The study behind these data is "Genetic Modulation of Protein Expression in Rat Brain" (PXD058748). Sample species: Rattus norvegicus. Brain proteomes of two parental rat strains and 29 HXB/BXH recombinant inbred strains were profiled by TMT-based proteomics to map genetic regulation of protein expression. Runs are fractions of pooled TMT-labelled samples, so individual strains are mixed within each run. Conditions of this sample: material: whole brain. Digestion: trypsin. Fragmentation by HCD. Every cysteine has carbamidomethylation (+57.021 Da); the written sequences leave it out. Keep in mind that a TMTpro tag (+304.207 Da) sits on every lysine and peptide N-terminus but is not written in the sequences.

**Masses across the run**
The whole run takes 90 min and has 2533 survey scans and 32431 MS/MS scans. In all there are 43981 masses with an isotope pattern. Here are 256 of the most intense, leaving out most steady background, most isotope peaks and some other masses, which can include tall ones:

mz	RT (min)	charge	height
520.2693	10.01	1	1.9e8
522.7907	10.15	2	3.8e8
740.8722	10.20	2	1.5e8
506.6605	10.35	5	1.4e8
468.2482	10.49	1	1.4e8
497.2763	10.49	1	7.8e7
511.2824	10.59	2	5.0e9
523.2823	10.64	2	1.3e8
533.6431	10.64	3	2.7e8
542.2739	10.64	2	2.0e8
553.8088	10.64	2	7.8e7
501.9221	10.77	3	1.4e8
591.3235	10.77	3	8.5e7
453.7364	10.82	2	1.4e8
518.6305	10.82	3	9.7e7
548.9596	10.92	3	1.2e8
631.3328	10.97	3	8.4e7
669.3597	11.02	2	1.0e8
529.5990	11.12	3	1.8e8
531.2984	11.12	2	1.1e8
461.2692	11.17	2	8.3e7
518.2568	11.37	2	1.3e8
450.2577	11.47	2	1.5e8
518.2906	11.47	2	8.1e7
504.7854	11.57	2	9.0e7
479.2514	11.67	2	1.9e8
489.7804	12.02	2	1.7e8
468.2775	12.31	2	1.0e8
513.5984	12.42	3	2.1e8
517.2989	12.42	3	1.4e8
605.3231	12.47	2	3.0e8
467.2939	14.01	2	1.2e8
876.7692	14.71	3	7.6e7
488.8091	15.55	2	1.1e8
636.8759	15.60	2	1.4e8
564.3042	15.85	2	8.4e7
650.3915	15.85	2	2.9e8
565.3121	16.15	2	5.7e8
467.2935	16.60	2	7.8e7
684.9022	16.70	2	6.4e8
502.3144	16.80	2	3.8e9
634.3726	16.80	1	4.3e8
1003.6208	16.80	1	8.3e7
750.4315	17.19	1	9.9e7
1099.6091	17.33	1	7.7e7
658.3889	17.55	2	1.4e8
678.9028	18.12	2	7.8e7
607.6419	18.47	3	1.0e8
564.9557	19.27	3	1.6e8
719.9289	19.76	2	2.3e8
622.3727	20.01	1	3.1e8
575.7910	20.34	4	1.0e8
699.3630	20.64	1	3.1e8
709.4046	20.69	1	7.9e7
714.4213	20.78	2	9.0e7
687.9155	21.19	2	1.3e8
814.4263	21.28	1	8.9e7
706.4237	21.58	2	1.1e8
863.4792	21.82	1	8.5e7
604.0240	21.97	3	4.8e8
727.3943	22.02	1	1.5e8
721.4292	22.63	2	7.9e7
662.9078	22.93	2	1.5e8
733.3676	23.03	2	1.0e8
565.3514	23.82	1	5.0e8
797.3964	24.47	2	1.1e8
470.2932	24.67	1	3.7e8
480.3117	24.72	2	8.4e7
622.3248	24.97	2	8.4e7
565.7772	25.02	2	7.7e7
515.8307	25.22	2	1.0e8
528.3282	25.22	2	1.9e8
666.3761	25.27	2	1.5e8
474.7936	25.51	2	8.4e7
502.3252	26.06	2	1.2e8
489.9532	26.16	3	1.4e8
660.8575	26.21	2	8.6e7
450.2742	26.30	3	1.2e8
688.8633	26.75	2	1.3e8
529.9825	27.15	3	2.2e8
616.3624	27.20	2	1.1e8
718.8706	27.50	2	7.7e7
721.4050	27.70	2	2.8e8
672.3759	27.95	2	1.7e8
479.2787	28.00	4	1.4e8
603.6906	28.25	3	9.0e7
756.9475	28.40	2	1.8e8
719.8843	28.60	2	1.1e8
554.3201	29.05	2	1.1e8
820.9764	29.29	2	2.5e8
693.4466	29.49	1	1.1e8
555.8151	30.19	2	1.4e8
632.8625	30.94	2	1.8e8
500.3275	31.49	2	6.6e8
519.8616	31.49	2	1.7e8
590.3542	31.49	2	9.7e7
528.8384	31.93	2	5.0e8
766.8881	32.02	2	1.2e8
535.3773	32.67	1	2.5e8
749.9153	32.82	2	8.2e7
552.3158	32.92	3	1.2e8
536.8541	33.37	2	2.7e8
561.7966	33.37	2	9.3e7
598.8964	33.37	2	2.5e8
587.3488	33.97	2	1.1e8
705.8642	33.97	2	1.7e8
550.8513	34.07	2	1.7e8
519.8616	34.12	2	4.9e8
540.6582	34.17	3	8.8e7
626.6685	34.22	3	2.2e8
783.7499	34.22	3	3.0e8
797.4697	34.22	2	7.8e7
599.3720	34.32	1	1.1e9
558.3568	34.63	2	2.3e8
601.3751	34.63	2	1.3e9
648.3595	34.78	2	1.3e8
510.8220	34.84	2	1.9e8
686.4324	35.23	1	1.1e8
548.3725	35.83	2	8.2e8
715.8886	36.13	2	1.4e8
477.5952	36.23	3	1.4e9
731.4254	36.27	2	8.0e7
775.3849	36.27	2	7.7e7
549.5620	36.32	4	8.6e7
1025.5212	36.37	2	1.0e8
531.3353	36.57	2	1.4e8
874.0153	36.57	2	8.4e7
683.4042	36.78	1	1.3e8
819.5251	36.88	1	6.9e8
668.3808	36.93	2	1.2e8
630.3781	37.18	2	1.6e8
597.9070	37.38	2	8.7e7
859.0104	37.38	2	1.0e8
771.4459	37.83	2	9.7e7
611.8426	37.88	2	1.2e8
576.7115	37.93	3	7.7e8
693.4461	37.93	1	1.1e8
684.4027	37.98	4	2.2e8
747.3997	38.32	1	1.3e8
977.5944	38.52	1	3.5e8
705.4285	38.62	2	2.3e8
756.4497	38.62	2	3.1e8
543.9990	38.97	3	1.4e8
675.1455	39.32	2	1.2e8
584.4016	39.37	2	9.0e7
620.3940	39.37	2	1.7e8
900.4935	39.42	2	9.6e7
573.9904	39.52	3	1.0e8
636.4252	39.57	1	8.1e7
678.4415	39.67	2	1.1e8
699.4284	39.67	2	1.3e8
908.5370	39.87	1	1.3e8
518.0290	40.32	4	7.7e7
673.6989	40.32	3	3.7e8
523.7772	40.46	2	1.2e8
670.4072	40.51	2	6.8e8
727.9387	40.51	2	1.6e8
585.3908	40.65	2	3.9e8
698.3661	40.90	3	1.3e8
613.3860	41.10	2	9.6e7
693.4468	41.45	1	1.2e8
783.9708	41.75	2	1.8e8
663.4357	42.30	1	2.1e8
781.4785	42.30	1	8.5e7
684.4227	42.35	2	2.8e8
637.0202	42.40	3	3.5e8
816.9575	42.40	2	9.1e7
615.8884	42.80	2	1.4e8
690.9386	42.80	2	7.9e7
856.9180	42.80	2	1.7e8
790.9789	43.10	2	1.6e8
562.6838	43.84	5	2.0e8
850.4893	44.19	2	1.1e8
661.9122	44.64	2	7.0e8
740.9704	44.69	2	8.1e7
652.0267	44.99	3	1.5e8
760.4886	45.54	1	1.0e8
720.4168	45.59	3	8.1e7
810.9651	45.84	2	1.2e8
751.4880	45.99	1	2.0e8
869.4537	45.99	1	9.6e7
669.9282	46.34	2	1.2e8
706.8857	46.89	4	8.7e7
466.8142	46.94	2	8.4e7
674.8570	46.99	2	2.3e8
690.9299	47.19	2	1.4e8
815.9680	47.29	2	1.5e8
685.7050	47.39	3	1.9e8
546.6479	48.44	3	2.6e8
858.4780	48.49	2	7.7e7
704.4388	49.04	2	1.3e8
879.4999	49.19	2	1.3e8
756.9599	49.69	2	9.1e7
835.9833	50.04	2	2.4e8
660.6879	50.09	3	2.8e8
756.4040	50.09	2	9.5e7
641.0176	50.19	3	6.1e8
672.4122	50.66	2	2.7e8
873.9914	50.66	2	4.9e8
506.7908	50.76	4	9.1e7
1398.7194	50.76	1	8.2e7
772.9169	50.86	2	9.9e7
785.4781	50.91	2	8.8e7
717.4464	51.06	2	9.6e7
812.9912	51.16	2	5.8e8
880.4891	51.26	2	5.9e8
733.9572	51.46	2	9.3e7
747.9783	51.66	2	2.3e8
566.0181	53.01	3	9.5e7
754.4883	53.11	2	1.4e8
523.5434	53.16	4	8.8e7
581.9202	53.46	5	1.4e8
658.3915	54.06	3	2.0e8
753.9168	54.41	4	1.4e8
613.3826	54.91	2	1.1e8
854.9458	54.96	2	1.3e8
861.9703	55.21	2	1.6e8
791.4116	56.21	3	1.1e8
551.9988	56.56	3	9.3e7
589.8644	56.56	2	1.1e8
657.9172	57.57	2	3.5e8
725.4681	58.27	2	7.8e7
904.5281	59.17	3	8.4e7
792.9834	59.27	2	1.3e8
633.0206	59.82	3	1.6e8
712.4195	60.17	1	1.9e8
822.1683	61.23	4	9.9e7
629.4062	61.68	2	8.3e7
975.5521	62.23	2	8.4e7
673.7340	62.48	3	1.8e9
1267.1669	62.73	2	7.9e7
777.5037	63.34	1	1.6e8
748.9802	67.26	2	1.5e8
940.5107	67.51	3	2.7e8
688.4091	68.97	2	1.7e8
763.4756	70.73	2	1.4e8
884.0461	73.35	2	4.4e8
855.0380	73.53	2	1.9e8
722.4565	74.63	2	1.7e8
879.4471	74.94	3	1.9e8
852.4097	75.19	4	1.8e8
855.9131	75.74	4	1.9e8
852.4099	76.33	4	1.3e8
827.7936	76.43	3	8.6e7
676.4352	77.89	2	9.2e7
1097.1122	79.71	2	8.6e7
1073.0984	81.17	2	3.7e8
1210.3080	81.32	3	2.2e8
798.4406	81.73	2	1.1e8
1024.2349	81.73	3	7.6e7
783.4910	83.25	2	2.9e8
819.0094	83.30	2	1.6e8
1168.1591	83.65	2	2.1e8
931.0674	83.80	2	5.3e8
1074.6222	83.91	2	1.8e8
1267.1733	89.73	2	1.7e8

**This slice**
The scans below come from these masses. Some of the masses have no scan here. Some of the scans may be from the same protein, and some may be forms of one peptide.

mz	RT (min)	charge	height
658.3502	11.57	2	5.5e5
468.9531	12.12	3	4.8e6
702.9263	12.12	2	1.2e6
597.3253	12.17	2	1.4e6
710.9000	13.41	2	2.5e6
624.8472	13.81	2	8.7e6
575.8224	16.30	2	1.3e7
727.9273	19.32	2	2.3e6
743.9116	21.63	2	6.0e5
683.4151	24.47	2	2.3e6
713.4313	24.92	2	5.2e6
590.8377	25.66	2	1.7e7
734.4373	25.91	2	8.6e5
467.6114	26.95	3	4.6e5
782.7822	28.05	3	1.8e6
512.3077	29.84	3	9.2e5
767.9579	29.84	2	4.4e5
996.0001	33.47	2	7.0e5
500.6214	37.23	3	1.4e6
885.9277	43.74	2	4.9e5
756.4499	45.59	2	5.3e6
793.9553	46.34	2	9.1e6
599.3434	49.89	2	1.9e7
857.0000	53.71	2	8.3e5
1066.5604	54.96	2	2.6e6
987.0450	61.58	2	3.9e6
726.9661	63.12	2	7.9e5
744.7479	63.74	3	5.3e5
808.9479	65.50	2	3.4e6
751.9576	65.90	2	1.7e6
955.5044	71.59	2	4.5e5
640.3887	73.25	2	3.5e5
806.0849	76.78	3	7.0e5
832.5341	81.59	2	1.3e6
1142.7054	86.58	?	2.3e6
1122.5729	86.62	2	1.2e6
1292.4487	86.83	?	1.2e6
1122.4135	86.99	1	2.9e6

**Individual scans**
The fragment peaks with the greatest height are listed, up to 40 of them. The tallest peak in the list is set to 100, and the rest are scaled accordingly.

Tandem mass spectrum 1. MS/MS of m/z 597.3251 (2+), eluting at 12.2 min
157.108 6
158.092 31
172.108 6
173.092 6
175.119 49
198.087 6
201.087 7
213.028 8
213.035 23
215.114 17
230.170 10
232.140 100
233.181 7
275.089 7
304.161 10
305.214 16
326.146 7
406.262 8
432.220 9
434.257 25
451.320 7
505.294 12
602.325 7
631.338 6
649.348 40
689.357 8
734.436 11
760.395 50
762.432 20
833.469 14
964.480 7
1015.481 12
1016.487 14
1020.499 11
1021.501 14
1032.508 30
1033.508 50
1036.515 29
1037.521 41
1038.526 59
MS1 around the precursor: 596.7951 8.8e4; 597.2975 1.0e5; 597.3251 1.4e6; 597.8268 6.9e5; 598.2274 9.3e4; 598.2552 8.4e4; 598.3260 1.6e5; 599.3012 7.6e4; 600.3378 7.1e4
Likeliest peptide: EASGLAEGR
Probability correct: 99%
Explained peaks: y1 (175.119), y2 (232.140), y4 (432.220), y6 (602.325), y7 (689.357), y8 (760.395), b1 (434.257), b2 (505.294), b4 (649.348), b5 (762.432), b6 (833.469), y1-H2O (157.108), y1-NH3 (158.092), y2-NH3 (215.114), b4-H2O (631.338), a1 (406.262), a5 (734.436), AE-CO internal (173.092), AE internal (201.087), intact tag (305.214)

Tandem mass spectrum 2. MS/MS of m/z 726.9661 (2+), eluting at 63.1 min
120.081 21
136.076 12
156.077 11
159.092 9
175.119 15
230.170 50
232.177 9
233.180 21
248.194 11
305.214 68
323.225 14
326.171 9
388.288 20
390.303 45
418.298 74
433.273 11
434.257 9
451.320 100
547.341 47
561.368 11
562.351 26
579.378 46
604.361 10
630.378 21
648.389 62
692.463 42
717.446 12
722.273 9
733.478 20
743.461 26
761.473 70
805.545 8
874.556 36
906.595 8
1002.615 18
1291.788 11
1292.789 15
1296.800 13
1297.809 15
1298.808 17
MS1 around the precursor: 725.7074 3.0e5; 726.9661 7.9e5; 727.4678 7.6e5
Likeliest peptide: LETLIQK
Probability correct: 50%
Other candidates: LETLLQK 50%
Explained peaks (first sequence): y1 (451.320), y2 (579.378), y3 (692.463), y4 (805.545), y5 (906.595), b1 (418.298), b2 (547.341), b3 (648.389), b4 (761.473), b5 (874.556), b6 (1002.615), y2-H2O (561.368), y2-NH3 (562.351), b3-H2O (630.378), b4-H2O (743.461), a1 (390.303), a4 (733.478), intact tag (305.214)

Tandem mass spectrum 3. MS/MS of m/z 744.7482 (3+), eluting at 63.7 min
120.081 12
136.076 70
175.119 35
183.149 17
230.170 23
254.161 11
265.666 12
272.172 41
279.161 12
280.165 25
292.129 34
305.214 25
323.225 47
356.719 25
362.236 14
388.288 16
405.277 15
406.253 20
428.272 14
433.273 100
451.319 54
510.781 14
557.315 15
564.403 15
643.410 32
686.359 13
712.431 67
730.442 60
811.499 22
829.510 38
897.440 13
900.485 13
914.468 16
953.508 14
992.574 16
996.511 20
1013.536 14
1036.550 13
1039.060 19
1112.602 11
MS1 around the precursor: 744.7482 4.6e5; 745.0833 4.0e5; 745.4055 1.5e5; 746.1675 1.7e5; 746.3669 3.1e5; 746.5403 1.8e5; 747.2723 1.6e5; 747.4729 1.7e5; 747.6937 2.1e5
Likeliest peptide: GAPISVYQVVVEEERPR
Probability correct: 99%
Explained peaks: y1 (175.119), y2 (272.172), y3 (428.272), y4 (557.315), y4++ (279.161), y5 (686.359), y7 (914.468), y8 (1013.536), y9 (1112.602), y15++ (900.485), b1 (362.236), b2 (433.273), b4 (643.410), b5 (730.442), b6 (829.510), b7 (992.574), y2-H2O (254.161), y7-NH3 (897.440), y8-NH3 (996.511), b5-H2O (712.431), b6-H2O (811.499), a2 (405.277), YQ internal (292.129), imm Y (136.076), intact tag (305.214)

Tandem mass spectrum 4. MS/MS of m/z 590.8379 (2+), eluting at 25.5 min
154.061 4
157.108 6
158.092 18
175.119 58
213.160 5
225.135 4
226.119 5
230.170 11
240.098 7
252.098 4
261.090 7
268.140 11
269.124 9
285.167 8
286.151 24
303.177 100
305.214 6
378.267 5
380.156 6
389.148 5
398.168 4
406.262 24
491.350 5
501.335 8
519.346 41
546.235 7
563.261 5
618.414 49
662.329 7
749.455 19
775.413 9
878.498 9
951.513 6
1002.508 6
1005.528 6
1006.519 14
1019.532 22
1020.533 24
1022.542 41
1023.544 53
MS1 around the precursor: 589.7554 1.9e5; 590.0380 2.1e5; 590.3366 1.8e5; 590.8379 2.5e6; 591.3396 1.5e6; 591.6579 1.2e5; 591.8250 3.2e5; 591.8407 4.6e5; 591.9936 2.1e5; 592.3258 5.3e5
Likeliest peptide: TLVMEQR
Probability correct: 99%
Explained peaks: y1 (175.119), y2 (303.177), y4 (563.261), y5 (662.329), y6 (775.413), b1 (406.262), b2 (519.346), b3 (618.414), b4 (749.455), b5 (878.498), y1-H2O (157.108), y1-NH3 (158.092), y2-H2O (285.167), y2-NH3 (286.151), y4-NH3 (546.235), b2-H2O (501.335), a1 (378.267), a2 (491.350), LV internal (213.160), ME internal (261.090), MEQ internal (389.148), intact tag (305.214)

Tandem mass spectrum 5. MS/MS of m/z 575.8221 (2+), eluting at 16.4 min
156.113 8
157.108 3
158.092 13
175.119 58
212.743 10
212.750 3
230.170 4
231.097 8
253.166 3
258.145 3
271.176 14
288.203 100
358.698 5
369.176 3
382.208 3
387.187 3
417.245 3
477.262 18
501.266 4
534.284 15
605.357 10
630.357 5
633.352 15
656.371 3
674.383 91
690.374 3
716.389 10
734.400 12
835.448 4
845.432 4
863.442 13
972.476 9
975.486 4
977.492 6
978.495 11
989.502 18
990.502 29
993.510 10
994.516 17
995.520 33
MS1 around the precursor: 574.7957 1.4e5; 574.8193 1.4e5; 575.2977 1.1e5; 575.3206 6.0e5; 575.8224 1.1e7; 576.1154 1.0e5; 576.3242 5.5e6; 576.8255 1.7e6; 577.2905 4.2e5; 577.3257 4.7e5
Likeliest peptide: GDGVTEIR
Probability correct: 99%
Explained peaks: y1 (175.119), y2 (288.203), y3 (417.245), y6 (674.383), b2 (477.262), b3 (534.284), b4 (633.352), b5 (734.400), b6 (863.442), y1-H2O (157.108), y1-NH3 (158.092), y2-NH3 (271.176), y4-NH3 (501.266), y6-H2O (656.371), b5-H2O (716.389), b6-H2O (845.432), a4 (605.357), a6 (835.448), TE internal (231.097), GVT internal (258.145), GVTE internal (387.187)

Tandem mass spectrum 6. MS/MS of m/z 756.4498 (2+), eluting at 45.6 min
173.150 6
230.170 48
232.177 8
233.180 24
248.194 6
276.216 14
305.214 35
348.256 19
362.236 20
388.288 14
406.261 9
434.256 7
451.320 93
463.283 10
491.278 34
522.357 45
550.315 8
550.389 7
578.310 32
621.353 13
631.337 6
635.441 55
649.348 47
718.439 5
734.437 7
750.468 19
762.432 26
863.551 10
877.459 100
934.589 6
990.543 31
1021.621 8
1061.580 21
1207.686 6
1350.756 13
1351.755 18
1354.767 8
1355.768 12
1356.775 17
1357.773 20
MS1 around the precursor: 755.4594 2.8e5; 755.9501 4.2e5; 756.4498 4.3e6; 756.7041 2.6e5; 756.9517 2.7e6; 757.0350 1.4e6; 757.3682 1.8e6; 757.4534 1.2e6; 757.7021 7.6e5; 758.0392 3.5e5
Likeliest peptide: GESALDLAK
Probability correct: 99%
Explained peaks: y1 (451.320), y2 (522.357), y3 (635.441), y4 (750.468), y5 (863.551), y6 (934.589), y7 (1021.621), b1 (362.236), b2 (491.278), b3 (578.310), b4 (649.348), b5 (762.432), b6 (877.459), b7 (990.543), b8 (1061.580), b4-H2O (631.337), a2 (463.283), a3 (550.315), a4 (621.353), a5 (734.437), intact tag (305.214)

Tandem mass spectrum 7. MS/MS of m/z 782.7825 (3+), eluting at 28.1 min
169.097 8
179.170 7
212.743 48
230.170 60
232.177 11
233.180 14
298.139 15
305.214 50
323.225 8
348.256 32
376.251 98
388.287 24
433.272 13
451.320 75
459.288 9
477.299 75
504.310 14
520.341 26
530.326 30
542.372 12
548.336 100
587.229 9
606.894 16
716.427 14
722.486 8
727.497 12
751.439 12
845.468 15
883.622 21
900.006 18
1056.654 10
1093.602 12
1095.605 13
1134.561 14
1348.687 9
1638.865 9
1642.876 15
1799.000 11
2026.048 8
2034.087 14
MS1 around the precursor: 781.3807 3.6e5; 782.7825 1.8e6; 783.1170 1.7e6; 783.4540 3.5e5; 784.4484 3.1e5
Likeliest peptide: ATAPAESSDESIKK
Probability correct: 99%
Explained peaks: y1 (451.320), y2 (883.622), y4++ (542.372), y5++ (606.894), y8++ (751.439), y11 (1799.000), y11++ (900.006), b1 (376.251), b2 (477.299), b3 (548.336), b5 (716.427), b6 (845.468), b9 (1134.561), b2-H2O (459.288), b3-H2O (530.326), a1 (348.256), a3 (520.341), AP internal (169.097), PAE internal (298.139), PAESSD internal (587.229), intact tag (305.214)

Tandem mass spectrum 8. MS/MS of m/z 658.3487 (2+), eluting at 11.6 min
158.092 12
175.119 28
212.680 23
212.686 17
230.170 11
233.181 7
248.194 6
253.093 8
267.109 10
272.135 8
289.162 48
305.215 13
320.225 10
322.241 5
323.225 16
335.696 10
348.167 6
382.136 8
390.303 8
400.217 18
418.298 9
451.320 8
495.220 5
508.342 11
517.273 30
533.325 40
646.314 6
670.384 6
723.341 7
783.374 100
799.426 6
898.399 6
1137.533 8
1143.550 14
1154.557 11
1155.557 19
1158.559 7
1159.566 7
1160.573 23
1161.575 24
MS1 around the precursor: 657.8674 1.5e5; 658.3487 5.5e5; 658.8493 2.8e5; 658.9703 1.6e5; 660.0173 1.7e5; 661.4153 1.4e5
Likeliest peptide: LDHEVEGGR
Probability correct: 99%
Explained peaks: y1 (175.119), y3 (289.162), y5 (517.273), y6 (646.314), y7 (783.374), y8 (898.399), b1 (418.298), b2 (533.325), b3 (670.384), b4 (799.426), b4++ (400.217), y1-NH3 (158.092), y3-NH3 (272.135), a1 (390.303), DH internal (253.093), HE internal (267.109), DHE internal (382.136), HEVE internal (495.220), intact tag (305.215)

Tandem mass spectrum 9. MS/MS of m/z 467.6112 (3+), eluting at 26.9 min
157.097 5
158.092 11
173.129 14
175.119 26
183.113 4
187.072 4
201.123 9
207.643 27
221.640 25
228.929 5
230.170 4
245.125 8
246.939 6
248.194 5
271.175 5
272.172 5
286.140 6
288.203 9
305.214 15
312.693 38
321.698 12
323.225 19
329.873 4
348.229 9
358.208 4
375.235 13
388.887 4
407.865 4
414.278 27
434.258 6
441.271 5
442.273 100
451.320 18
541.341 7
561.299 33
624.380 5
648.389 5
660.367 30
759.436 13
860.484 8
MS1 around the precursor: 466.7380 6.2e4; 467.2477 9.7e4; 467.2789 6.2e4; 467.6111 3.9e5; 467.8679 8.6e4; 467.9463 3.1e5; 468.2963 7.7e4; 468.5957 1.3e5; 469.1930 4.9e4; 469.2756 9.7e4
Likeliest peptide: HVTVVGELSR
Probability correct: 99%
Explained peaks: y1 (175.119), y3 (375.235), y5 (561.299), y6 (660.367), y7 (759.436), y8 (860.484), b1 (442.273), b1++ (221.640), b2 (541.341), b2++ (271.175), b3++ (321.698), y1-NH3 (158.092), y2-NH3 (245.125), y3-NH3 (358.208), b3-H2O (624.380), b3-H2O++ (312.693), a1 (414.278), VG internal (157.097), VT-CO internal (173.129), VT-H2O internal (183.113), GE internal (187.072), VT internal (201.123), VGE internal (286.140), intact tag (305.214)

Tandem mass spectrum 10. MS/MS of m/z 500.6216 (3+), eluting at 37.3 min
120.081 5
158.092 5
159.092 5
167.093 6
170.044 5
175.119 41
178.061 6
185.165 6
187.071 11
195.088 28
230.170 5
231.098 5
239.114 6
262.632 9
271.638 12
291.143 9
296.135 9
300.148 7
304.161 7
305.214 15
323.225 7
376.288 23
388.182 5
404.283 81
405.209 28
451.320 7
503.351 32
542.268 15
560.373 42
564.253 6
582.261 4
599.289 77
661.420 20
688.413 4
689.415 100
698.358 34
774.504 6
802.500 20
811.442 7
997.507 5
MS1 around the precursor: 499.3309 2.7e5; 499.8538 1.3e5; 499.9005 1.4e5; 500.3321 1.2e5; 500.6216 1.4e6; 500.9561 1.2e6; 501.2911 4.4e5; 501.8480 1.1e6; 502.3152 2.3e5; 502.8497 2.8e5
Likeliest peptide: VVGELVGHTER
Probability correct: 99%
Explained peaks: y1 (175.119), y2 (304.161), y3 (405.209), y4 (542.268), y4++ (271.638), y5 (599.289), y5++ (300.148), y6 (698.358), y7 (811.442), y9 (997.507), b1 (404.283), b2 (503.351), b3 (560.373), b4 (689.415), b5 (802.500), y1-NH3 (158.092), y3-NH3 (388.182), y4-H2O++ (262.632), y5-NH3 (582.261), y5-H2O++ (291.143), a1 (376.288), a4 (661.420), a5 (774.504), GH-CO internal (167.093), GE internal (187.071), GH internal (195.088), TE internal (231.098), HT internal (239.114), GHT internal (296.135), intact tag (305.214)

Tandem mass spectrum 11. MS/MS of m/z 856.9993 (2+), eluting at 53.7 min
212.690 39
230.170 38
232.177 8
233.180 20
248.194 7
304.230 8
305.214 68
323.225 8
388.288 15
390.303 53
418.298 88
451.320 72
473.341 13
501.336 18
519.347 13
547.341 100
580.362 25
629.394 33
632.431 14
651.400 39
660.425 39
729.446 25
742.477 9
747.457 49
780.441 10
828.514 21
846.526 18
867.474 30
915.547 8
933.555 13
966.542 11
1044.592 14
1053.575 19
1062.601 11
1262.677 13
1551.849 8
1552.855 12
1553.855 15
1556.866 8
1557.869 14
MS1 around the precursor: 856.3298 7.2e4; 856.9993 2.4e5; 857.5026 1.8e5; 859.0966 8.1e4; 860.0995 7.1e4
Likeliest peptide: IEISVSEAEK
Probability correct: 99%
Explained peaks: y1 (451.320), y2 (580.362), y3 (651.400), y4 (780.441), y5 (867.474), y6 (966.542), y7 (1053.575), b1 (418.298), b2 (547.341), b3 (660.425), b4 (747.457), b5 (846.526), b6 (933.555), b7 (1062.601), b9 (1262.677), b4-H2O (729.446), b5-H2O (828.514), b6-H2O (915.547), b7-H2O (1044.592), a1 (390.303), a2 (519.347), a3 (632.431), intact tag (305.214)

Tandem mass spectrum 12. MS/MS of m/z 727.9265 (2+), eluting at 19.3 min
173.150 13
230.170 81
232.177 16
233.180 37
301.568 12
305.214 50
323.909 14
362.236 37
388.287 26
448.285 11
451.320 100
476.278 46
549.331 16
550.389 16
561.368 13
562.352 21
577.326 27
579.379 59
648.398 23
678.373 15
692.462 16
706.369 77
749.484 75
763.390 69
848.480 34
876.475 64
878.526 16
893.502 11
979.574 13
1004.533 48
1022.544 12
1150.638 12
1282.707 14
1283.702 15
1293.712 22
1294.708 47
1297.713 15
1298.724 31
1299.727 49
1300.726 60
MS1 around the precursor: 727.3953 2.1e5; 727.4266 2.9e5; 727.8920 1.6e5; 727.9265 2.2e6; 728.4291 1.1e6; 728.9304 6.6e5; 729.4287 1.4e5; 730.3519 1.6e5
Likeliest peptide: GNTEGLQK
Probability correct: 99%
Explained peaks: y1 (451.320), y2 (579.379), y3 (692.462), y4 (749.484), y5 (878.526), y6 (979.574), b1 (362.236), b2 (476.278), b3 (577.326), b4 (706.369), b5 (763.390), b6 (876.475), b7 (1004.533), y2-H2O (561.368), y2-NH3 (562.352), a2 (448.285), a3 (549.331), a4 (678.373), a6 (848.480), intact tag (305.214)

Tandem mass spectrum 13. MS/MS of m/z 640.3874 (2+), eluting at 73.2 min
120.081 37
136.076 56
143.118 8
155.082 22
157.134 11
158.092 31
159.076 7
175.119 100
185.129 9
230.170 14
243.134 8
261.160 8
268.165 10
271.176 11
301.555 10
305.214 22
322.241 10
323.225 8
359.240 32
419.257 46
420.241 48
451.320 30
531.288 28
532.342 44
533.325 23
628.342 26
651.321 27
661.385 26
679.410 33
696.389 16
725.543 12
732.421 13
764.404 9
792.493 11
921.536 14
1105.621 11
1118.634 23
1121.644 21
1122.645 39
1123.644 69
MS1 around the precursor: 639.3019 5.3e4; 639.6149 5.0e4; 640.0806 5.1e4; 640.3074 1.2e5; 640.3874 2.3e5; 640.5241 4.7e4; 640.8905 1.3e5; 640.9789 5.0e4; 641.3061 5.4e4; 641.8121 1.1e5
Likeliest peptide: NLFLEALR
Probability correct: 99%
Explained peaks: y1 (175.119), y3 (359.240), b1 (419.257), b2 (532.342), b3 (679.410), b4 (792.493), b5 (921.536), y1-NH3 (158.092), y2-NH3 (271.176), imm F (120.081), intact tag (305.214)

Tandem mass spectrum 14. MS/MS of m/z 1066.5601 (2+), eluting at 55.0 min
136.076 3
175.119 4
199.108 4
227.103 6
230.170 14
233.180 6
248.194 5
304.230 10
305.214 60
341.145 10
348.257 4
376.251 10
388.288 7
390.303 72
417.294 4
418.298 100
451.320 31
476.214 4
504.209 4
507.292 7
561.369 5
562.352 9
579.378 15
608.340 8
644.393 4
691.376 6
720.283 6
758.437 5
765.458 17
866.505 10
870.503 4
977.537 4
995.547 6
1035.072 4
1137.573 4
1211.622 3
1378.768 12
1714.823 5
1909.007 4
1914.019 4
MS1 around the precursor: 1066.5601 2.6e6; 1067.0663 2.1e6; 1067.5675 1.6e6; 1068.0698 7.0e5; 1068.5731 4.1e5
Likeliest peptide: LPENYTDETWQK
Probability correct: 99%
Explained peaks: y1 (451.320), y2 (579.378), y3 (765.458), y4 (866.505), y5 (995.547), y7 (1211.622), y11 (1714.823), b1 (418.298), b3 (644.393), b4 (758.437), b7 (1137.573), y2-H2O (561.369), y2-NH3 (562.352), y5-H2O (977.537), a1 (390.303), PE-CO internal (199.108), PE internal (227.103), PEN internal (341.145), PENY internal (504.209), PENYTD internal (720.283), imm Y (136.076), intact tag (305.214)

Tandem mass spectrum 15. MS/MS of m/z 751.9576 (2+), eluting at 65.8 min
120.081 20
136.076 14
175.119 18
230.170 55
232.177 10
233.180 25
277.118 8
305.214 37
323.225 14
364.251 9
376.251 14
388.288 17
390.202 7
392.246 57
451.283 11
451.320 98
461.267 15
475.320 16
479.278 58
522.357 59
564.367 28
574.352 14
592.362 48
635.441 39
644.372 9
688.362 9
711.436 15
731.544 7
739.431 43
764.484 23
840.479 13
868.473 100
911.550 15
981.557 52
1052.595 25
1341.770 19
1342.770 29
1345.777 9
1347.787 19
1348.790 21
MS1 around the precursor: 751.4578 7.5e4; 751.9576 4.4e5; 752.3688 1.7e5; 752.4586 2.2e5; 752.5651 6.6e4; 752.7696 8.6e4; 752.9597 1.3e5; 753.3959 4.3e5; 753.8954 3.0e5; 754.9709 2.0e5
Likeliest peptide: SSLFELAK
Probability correct: 99%
Explained peaks: y1 (451.320), y2 (522.357), y3 (635.441), y4 (764.484), y5 (911.550), b1 (392.246), b2 (479.278), b3 (592.362), b4 (739.431), b5 (868.473), b6 (981.557), b7 (1052.595), b2-H2O (461.267), b3-H2O (574.352), a1 (364.251), a2 (451.283), a3 (564.367), a4 (711.436), a5 (840.479), FE internal (277.118), LFE internal (390.202), imm F (120.081), intact tag (305.214)

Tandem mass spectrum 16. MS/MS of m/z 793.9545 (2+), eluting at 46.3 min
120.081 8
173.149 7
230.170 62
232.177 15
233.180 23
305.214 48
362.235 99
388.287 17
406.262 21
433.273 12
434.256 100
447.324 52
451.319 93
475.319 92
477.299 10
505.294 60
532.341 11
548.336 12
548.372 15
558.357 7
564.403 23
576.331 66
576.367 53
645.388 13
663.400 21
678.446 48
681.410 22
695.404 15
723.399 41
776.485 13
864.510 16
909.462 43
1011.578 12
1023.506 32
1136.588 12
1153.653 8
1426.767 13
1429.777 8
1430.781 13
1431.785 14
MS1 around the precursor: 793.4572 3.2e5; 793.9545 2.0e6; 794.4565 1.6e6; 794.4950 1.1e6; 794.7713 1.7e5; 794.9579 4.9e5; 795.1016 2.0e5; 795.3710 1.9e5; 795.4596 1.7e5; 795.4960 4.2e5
Likeliest peptide: EAAFADNLK
Probability correct: 99%
Explained peaks: y1 (451.319), y2 (564.403), y3 (678.446), y5 (864.510), y6 (1011.578), y8 (1153.653), b1 (434.256), b2 (505.294), b3 (576.331), b4 (723.399), b6 (909.462), b7 (1023.506), b8 (1136.588), a1 (406.262), a2 (477.299), a3 (548.336), a4 (695.404), imm F (120.081), intact tag (305.214)

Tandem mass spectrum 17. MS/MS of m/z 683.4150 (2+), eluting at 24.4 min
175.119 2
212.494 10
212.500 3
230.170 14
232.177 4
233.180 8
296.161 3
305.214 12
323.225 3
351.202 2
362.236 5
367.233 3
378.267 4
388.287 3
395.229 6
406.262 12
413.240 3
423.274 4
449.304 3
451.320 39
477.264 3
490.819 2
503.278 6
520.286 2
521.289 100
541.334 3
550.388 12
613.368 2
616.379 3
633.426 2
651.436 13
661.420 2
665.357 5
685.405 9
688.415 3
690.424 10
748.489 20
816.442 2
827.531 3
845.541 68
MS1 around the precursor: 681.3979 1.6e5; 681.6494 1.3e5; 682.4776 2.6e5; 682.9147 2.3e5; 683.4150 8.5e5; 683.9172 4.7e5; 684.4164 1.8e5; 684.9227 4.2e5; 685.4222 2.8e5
Likeliest peptide: TDPPTVK
Probability correct: 99%
Explained peaks: y1 (451.320), y2 (550.388), y3 (651.436), y4 (748.489), y5 (845.541), y5++ (423.274), b1 (406.262), b2 (521.289), b5 (816.442), y3-H2O (633.426), y5-H2O (827.531), b2-H2O (503.278), a1 (378.267), PPT internal (296.161), PPTV internal (395.229), intact tag (305.214)

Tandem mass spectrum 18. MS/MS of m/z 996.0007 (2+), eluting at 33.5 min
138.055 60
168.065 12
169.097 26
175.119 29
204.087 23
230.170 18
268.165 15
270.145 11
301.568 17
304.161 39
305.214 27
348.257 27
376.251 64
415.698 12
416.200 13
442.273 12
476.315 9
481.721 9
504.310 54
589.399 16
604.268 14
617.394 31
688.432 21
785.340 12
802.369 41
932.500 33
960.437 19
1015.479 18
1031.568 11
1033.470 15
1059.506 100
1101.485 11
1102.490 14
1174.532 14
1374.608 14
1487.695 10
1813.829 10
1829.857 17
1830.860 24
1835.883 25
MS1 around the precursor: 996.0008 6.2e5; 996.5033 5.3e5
Likeliest peptide: AQLAEDVGTPTGGGEER
Probability correct: 99%
Explained peaks: y1 (175.119), y2 (304.161), y6 (604.268), y8 (802.369), y10 (960.437), y11 (1059.506), y12 (1174.532), y14 (1374.608), y15 (1487.695), b1 (376.251), b2 (504.310), b3 (617.394), b4 (688.432), b6 (932.500), b7 (1031.568), y8-NH3 (785.340), a1 (348.257), a2 (476.315), a3 (589.399), intact tag (305.214)

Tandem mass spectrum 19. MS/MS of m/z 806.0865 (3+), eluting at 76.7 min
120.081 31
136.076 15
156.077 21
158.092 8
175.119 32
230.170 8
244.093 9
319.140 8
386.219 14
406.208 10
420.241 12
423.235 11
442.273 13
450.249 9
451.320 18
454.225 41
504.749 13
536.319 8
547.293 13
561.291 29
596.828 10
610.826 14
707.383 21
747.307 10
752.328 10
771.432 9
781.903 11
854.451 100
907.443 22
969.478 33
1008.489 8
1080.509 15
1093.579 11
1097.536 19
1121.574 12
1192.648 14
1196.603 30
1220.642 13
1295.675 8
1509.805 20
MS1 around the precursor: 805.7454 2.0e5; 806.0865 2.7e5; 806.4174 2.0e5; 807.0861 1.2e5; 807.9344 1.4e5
Likeliest peptide: DRSEDTLVVQDFGNIFTR
Probability correct: 99%
Explained peaks: y1 (175.119), y3 (423.235), y4 (536.319), y6 (707.383), y7 (854.451), y8 (969.478), y9 (1097.536), y10 (1196.603), y11 (1295.675), y13 (1509.805), b1 (420.241), b5 (907.443), b5++ (454.225), b6 (1008.489), b6++ (504.749), b7 (1121.574), b7++ (561.291), b8 (1220.642), b8++ (610.826), b11++ (781.903), y1-NH3 (158.092), y3-NH3 (406.208), y9-NH3 (1080.509), a7 (1093.579), a8 (1192.648), QD internal (244.093), FGN internal (319.140), imm F (120.081)

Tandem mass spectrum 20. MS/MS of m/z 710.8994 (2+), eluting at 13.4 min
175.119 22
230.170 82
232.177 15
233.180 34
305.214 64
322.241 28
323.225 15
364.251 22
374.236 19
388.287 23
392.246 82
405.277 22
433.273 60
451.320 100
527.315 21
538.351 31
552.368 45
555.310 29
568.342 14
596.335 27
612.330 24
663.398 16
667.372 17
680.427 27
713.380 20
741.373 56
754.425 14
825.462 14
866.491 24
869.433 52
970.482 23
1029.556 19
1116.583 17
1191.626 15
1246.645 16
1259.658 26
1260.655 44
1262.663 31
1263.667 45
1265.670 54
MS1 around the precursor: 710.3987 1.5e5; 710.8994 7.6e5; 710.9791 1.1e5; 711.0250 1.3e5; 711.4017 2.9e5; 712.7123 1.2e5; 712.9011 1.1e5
Likeliest peptide: SYGEQTK
Probability correct: 99%
Explained peaks: y1 (451.320), y2 (552.368), y3 (680.427), y5 (866.491), y6 (1029.556), b1 (392.246), b2 (555.310), b3 (612.330), b4 (741.373), b5 (869.433), b6 (970.482), y3-NH3 (663.398), a1 (364.251), a2 (527.315), a4 (713.380), intact tag (305.214)

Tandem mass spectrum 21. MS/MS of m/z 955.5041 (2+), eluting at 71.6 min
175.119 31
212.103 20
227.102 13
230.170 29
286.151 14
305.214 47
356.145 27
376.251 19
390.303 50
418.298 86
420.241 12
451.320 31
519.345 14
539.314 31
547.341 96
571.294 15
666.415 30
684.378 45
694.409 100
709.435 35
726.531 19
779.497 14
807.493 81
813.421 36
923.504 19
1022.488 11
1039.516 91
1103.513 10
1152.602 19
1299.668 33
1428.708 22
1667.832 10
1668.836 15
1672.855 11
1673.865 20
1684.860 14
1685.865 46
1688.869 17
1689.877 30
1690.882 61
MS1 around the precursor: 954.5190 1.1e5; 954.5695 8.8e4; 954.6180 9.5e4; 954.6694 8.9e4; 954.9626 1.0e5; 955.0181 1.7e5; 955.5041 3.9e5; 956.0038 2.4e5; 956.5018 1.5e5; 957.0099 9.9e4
Likeliest peptide: LEFLPEEIGQM(ox)QR
Probability correct: 90%
Explained peaks: y1 (175.119), y9 (1103.513), b1 (418.298), b2 (547.341), b3 (694.409), b4 (807.493), y2-NH3 (286.151), y5-CH4SO (571.294), y6-CH4SO (684.378), y7-CH4SO (813.421), y9-CH4SO (1039.516), y10-CH4SO (1152.602), y11-CH4SO (1299.668), y12-CH4SO (1428.708), a1 (390.303), a2 (519.345), a3 (666.415), a4 (779.497), precursor-CH4SO++ (923.504), PEE internal (356.145), intact tag (305.214)

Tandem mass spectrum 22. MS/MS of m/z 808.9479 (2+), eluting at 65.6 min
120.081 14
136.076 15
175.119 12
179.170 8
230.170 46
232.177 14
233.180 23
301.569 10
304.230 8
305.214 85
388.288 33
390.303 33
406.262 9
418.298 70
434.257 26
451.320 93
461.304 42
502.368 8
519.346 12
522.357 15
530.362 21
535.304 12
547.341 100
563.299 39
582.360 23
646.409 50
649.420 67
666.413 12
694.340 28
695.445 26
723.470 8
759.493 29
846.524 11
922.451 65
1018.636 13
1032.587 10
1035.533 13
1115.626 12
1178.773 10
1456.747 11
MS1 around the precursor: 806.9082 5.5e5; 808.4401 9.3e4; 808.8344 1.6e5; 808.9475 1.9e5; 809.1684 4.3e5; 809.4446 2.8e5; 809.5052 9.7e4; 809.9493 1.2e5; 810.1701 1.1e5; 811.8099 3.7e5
Likeliest peptide: EEMLDIMK
Probability correct: 99%
Explained peaks: y1 (451.320), y2 (582.360), y3 (695.445), b1 (434.257), b2 (563.299), b3 (694.340), b5 (922.451), b6 (1035.533), a1 (406.262), a2 (535.304), intact tag (305.214)

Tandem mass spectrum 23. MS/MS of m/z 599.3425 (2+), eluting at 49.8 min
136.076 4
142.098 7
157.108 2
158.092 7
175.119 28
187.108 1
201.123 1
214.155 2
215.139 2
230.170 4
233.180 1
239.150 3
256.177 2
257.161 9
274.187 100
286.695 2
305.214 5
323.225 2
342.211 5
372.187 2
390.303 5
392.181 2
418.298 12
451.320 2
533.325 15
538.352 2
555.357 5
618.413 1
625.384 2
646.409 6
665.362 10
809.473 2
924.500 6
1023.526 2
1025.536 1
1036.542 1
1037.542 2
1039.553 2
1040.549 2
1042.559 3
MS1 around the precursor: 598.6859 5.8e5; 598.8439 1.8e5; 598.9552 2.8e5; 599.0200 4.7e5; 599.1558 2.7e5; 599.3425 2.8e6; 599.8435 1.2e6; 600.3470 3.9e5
Likeliest peptide: IDLYDVR
Probability correct: 99%
Explained peaks: y1 (175.119), y2 (274.187), y5 (665.362), b1 (418.298), b2 (533.325), b3 (646.409), b4 (809.473), b5 (924.500), y1-H2O (157.108), y1-NH3 (158.092), y2-H2O (256.177), y2-NH3 (257.161), y3-NH3 (372.187), a1 (390.303), a3 (618.413), DLY internal (392.181), imm Y (136.076), intact tag (305.214)

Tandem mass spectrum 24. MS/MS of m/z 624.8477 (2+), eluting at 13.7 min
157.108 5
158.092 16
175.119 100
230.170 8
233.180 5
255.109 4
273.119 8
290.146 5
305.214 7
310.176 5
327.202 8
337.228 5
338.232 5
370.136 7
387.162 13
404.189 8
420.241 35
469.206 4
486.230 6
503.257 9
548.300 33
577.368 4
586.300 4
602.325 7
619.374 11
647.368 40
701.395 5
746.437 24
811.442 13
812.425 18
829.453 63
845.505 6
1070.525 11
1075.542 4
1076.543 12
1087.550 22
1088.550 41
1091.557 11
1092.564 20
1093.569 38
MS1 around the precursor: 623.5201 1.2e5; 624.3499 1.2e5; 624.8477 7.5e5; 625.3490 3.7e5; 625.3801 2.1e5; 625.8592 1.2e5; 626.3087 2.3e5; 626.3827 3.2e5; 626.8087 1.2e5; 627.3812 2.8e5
Likeliest peptide: DQVVVNDR
Probability correct: 99%
Explained peaks: y1 (175.119), y2 (290.146), y3 (404.189), y4 (503.257), y5 (602.325), y6 (701.395), y7 (829.453), b1 (420.241), b2 (548.300), b3 (647.368), b4 (746.437), b5 (845.505), y1-H2O (157.108), y1-NH3 (158.092), y2-NH3 (273.119), y3-NH3 (387.162), y4-NH3 (486.230), y7-H2O (811.442), y7-NH3 (812.425), a3 (619.374), QVV internal (327.202), intact tag (305.214)

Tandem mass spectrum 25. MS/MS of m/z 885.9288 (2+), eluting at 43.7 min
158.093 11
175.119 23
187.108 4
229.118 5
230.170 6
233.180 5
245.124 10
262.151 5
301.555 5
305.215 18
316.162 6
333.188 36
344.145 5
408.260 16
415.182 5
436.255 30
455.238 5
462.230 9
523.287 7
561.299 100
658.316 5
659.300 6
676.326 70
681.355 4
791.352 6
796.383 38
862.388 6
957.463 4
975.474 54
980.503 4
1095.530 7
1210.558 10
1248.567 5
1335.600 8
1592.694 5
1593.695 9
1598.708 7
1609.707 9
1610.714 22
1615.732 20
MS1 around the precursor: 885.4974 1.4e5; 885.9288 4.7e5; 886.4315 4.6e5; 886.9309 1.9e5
Likeliest peptide: MSGTDLADDVEASR
Probability correct: 99%
Explained peaks: y1 (175.119), y2 (262.151), y3 (333.188), y4 (462.230), y5 (561.299), y6 (676.326), y7 (791.352), y8 (862.388), y9 (975.474), y12 (1248.567), y13 (1335.600), b1 (436.255), b2 (523.287), b4 (681.355), b5 (796.383), b7 (980.503), b8 (1095.530), b9 (1210.558), y1-NH3 (158.093), y2-NH3 (245.124), y3-NH3 (316.162), y6-H2O (658.316), y6-NH3 (659.300), y9-H2O (957.463), a1 (408.260), DL internal (229.118), DVE internal (344.145), DLAD internal (415.182), intact tag (305.215)

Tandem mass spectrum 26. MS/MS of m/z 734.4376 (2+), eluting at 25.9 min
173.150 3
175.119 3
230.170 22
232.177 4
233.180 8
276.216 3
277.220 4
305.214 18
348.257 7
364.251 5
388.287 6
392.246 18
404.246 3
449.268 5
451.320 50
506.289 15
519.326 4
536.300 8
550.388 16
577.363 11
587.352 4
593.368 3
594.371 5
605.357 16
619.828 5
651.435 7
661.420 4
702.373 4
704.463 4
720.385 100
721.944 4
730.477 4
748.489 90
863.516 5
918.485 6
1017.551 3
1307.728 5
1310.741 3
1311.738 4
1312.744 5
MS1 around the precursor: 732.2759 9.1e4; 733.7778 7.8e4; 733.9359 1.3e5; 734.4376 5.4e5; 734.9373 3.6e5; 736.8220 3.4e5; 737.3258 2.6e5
Likeliest peptide: SGGVDPTVK
Probability correct: 99%
Explained peaks: y1 (451.320), y2 (550.388), y3 (651.435), y4 (748.489), y5 (863.516), b1 (392.246), b2 (449.268), b3 (506.289), b4 (605.357), b5 (720.385), b7 (918.485), b8 (1017.551), y4-H2O (730.477), b4-H2O (587.352), b5-H2O (702.373), a1 (364.251), a4 (577.363), intact tag (305.214)

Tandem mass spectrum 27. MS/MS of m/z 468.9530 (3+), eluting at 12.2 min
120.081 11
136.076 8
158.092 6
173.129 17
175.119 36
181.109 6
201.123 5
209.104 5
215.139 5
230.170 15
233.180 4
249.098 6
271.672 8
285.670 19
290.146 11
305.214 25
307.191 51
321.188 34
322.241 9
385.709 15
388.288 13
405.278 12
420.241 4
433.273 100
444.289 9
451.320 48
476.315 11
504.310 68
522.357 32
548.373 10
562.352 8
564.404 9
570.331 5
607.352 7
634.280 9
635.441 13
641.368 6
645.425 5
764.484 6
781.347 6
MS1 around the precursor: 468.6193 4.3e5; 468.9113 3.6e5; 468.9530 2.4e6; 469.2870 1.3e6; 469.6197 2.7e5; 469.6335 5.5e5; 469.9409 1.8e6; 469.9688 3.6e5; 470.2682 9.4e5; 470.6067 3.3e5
Likeliest peptide: QAHELAK
Probability correct: 99%
Explained peaks: y1 (451.320), y2 (522.357), y3 (635.441), y4 (764.484), b1 (433.273), b2 (504.310), b3 (641.368), b3++ (321.188), b4++ (385.709), a1 (405.278), a2 (476.315), AH-CO internal (181.109), AH internal (209.104), intact tag (305.214)

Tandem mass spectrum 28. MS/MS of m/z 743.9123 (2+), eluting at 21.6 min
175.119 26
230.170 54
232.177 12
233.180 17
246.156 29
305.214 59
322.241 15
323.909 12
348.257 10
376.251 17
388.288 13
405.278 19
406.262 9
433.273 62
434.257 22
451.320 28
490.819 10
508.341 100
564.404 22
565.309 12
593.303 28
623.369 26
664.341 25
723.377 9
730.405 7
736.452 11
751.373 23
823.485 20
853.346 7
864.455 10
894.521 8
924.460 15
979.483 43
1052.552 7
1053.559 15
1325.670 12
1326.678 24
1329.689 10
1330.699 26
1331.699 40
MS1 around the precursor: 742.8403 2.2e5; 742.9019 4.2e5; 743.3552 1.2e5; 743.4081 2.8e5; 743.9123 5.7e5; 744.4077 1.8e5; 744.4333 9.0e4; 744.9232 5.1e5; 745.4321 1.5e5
Likeliest peptide: QCASLDGK
Probability correct: 99%
Explained peaks: y1 (451.320), y2 (508.341), y3 (623.369), y4 (736.452), y5 (823.485), y6 (894.521), b1 (433.273), b2 (593.303), b3 (664.341), b4 (751.373), b5 (864.455), b6 (979.483), a1 (405.278), a2 (565.309), a4 (723.377), intact tag (305.214)

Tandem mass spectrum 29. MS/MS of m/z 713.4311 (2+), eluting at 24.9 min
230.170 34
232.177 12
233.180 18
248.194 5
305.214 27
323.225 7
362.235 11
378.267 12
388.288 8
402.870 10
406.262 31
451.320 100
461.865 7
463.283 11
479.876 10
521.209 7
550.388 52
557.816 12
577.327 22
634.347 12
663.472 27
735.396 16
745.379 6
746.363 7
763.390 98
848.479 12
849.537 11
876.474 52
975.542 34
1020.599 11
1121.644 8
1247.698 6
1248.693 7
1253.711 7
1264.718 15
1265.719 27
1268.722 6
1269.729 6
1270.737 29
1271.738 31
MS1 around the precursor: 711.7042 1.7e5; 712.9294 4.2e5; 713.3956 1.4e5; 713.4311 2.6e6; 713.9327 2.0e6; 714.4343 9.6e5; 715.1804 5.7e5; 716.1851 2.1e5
Likeliest peptide: TGNGEIVK
Probability correct: 99%
Explained peaks: y1 (451.320), y2 (550.388), y3 (663.472), y5 (849.537), y7 (1020.599), b1 (406.262), b2 (463.283), b3 (577.327), b4 (634.347), b5 (763.390), b6 (876.474), b7 (975.542), b5-H2O (745.379), b5-NH3 (746.363), a1 (378.267), a5 (735.396), a6 (848.479), intact tag (305.214)

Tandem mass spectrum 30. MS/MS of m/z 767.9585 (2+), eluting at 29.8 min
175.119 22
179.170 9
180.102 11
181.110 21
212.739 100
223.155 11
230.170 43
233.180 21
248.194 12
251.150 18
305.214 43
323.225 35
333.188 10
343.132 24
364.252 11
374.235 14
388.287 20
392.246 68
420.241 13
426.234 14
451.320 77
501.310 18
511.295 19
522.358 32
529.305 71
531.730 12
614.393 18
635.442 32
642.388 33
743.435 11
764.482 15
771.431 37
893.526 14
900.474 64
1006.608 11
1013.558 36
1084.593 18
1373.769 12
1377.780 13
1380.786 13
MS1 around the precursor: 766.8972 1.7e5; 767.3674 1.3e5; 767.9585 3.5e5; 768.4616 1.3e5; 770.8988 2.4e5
Likeliest peptide: SHLEELAK
Probability correct: 99%
Explained peaks: y1 (451.320), y2 (522.358), y3 (635.442), y4 (764.482), y5 (893.526), y6 (1006.608), b1 (392.246), b2 (529.305), b3 (642.388), b4 (771.431), b5 (900.474), b6 (1013.558), b7 (1084.593), y4-NH3++ (374.235), b2-H2O (511.295), a1 (364.252), a2 (501.310), a3 (614.393), a4 (743.435), HL-CO internal (223.155), HL internal (251.150), intact tag (305.214)

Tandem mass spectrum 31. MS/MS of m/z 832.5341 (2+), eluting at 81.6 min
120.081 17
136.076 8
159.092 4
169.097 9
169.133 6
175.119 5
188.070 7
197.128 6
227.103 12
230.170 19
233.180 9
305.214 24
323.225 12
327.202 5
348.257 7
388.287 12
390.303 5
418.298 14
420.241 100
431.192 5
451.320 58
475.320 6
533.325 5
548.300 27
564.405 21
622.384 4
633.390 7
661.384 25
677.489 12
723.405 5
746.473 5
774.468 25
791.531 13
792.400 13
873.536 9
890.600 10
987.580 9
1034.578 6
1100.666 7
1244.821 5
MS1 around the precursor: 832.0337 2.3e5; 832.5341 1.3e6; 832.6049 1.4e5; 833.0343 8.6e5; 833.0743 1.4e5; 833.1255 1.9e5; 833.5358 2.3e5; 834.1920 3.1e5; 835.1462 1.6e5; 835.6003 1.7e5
Likeliest peptide: DQLIVNLLK
Probability correct: 99%
Explained peaks: y1 (451.320), y2 (564.405), y3 (677.489), y4 (791.531), y5 (890.600), y8 (1244.821), b1 (420.241), b2 (548.300), b3 (661.384), b4 (774.468), b5 (873.536), b6 (987.580), b7 (1100.666), a3 (633.390), a4 (746.473), IVN internal (327.202), intact tag (305.214)

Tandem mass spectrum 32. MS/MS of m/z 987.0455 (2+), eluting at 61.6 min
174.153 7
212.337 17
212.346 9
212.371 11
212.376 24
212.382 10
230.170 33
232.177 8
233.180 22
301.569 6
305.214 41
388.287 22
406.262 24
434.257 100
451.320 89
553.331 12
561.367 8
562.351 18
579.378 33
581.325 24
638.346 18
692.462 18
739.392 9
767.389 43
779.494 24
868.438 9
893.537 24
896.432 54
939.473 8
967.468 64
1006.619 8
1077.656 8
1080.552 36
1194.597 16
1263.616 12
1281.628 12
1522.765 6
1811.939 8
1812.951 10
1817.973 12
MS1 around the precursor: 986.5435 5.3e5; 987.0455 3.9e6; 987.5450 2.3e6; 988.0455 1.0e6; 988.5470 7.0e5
Likeliest peptide: EFGEEALNSLQK
Probability correct: 99%
Explained peaks: y1 (451.320), y2 (579.378), y3 (692.462), y4 (779.494), y5 (893.537), y6 (1006.619), y7 (1077.656), b1 (434.257), b2 (581.325), b3 (638.346), b4 (767.389), b5 (896.432), b6 (967.468), b7 (1080.552), b8 (1194.597), b9 (1281.628), b11 (1522.765), y2-H2O (561.367), y2-NH3 (562.351), b9-H2O (1263.616), a1 (406.262), a2 (553.331), a4 (739.392), a5 (868.438), a6 (939.473), intact tag (305.214)

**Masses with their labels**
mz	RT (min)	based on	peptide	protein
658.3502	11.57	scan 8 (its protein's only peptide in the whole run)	LDHEVEGGR	Dock1 (rests on one peptide)
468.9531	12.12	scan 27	QAHELAK	Nras
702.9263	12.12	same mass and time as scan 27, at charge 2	QAHELAK	Nras
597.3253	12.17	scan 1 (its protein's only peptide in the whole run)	EASGLAEGR	Bcl11a (rests on one peptide)
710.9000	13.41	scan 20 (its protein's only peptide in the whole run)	SYGEQTK	Igfbp5 (rests on one peptide)
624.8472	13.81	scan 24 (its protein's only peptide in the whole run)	DQVVVNDR	Fuca1 (rests on one peptide)
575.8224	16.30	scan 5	GDGVTEIR	Trappc3
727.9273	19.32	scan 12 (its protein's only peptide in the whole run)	GNTEGLQK	Apoa4 (rests on one peptide)
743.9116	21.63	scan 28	QCASLDGK	Cacna2d3
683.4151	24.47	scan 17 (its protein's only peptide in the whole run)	TDPPTVK	Azgp1 (rests on one peptide)
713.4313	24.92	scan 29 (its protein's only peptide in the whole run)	TGNGEIVK	Dgki (rests on one peptide)
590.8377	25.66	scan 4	TLVMEQR	Slc12a5
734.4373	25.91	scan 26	SGGVDPTVK	Gemin5
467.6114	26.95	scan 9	HVTVVGELSR	Vps45
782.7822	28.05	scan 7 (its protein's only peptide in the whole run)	ATAPAESSDESIKK	Kalrn (rests on one peptide)
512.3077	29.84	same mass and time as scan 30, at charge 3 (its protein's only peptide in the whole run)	SHLEELAK	Eif2ak4 (rests on one peptide)
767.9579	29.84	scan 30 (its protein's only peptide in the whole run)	SHLEELAK	Eif2ak4 (rests on one peptide)
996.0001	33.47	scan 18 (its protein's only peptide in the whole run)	AQLAEDVGTPTGGGEER	Pank1 (rests on one peptide)
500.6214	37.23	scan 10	VVGELVGHTER	Gemin5
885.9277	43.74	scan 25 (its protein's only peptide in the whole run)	MSGTDLADDVEASR	Rgs3 (rests on one peptide)
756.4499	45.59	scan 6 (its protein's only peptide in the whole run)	GESALDLAK	Zdhhc17 (rests on one peptide)
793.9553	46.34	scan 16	EAAFADNLK	Cacna2d3
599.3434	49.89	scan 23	IDLYDVR	Cacna2d1 (or a close relative)
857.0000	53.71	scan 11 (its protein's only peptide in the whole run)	IEISVSEAEK	Snx4 (rests on one peptide)
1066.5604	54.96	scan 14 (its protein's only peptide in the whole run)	LPENYTDETWQK	Cul4b (rests on one peptide)
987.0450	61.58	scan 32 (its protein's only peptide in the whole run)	EFGEEALNSLQK	Nudt9 (rests on one peptide)
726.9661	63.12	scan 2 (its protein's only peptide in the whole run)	LETLIQK (I or L uncertain)	Prr5 (rests on one peptide)
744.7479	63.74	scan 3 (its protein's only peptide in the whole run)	GAPISVYQVVVEEERPR	Ptpru (rests on one peptide)
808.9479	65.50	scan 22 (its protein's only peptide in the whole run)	EEMLDIMK	Kcnip4 (or a close relative) (rests on one peptide)
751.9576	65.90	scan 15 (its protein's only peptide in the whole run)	SSLFELAK	Slc38a1 (rests on one peptide)
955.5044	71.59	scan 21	LEFLPEEIGQM(ox)QR	Lrrc7
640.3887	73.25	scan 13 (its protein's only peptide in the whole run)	NLFLEALR	Pycard (rests on one peptide)
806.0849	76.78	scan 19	DRSEDTLVVQDFGNIFTR	Ctsa
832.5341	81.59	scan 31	DQLIVNLLK	Ldha
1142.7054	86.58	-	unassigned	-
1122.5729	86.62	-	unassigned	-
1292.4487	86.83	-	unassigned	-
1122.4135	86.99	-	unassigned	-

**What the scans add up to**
- Scans 10 and 26: 2 peptides of Gem-associated protein 5 (Gemin5, D3ZGD0). These scans cover residues 56-66 and 274-282 of its 1498 residues.
- Scans 16 and 28: 2 peptides of Voltage-dependent calcium channel subunit alpha-2/delta-3 (Cacna2d3, Q8CFG5). These scans cover residues 400-408 and 831-838 of its 1085 residues.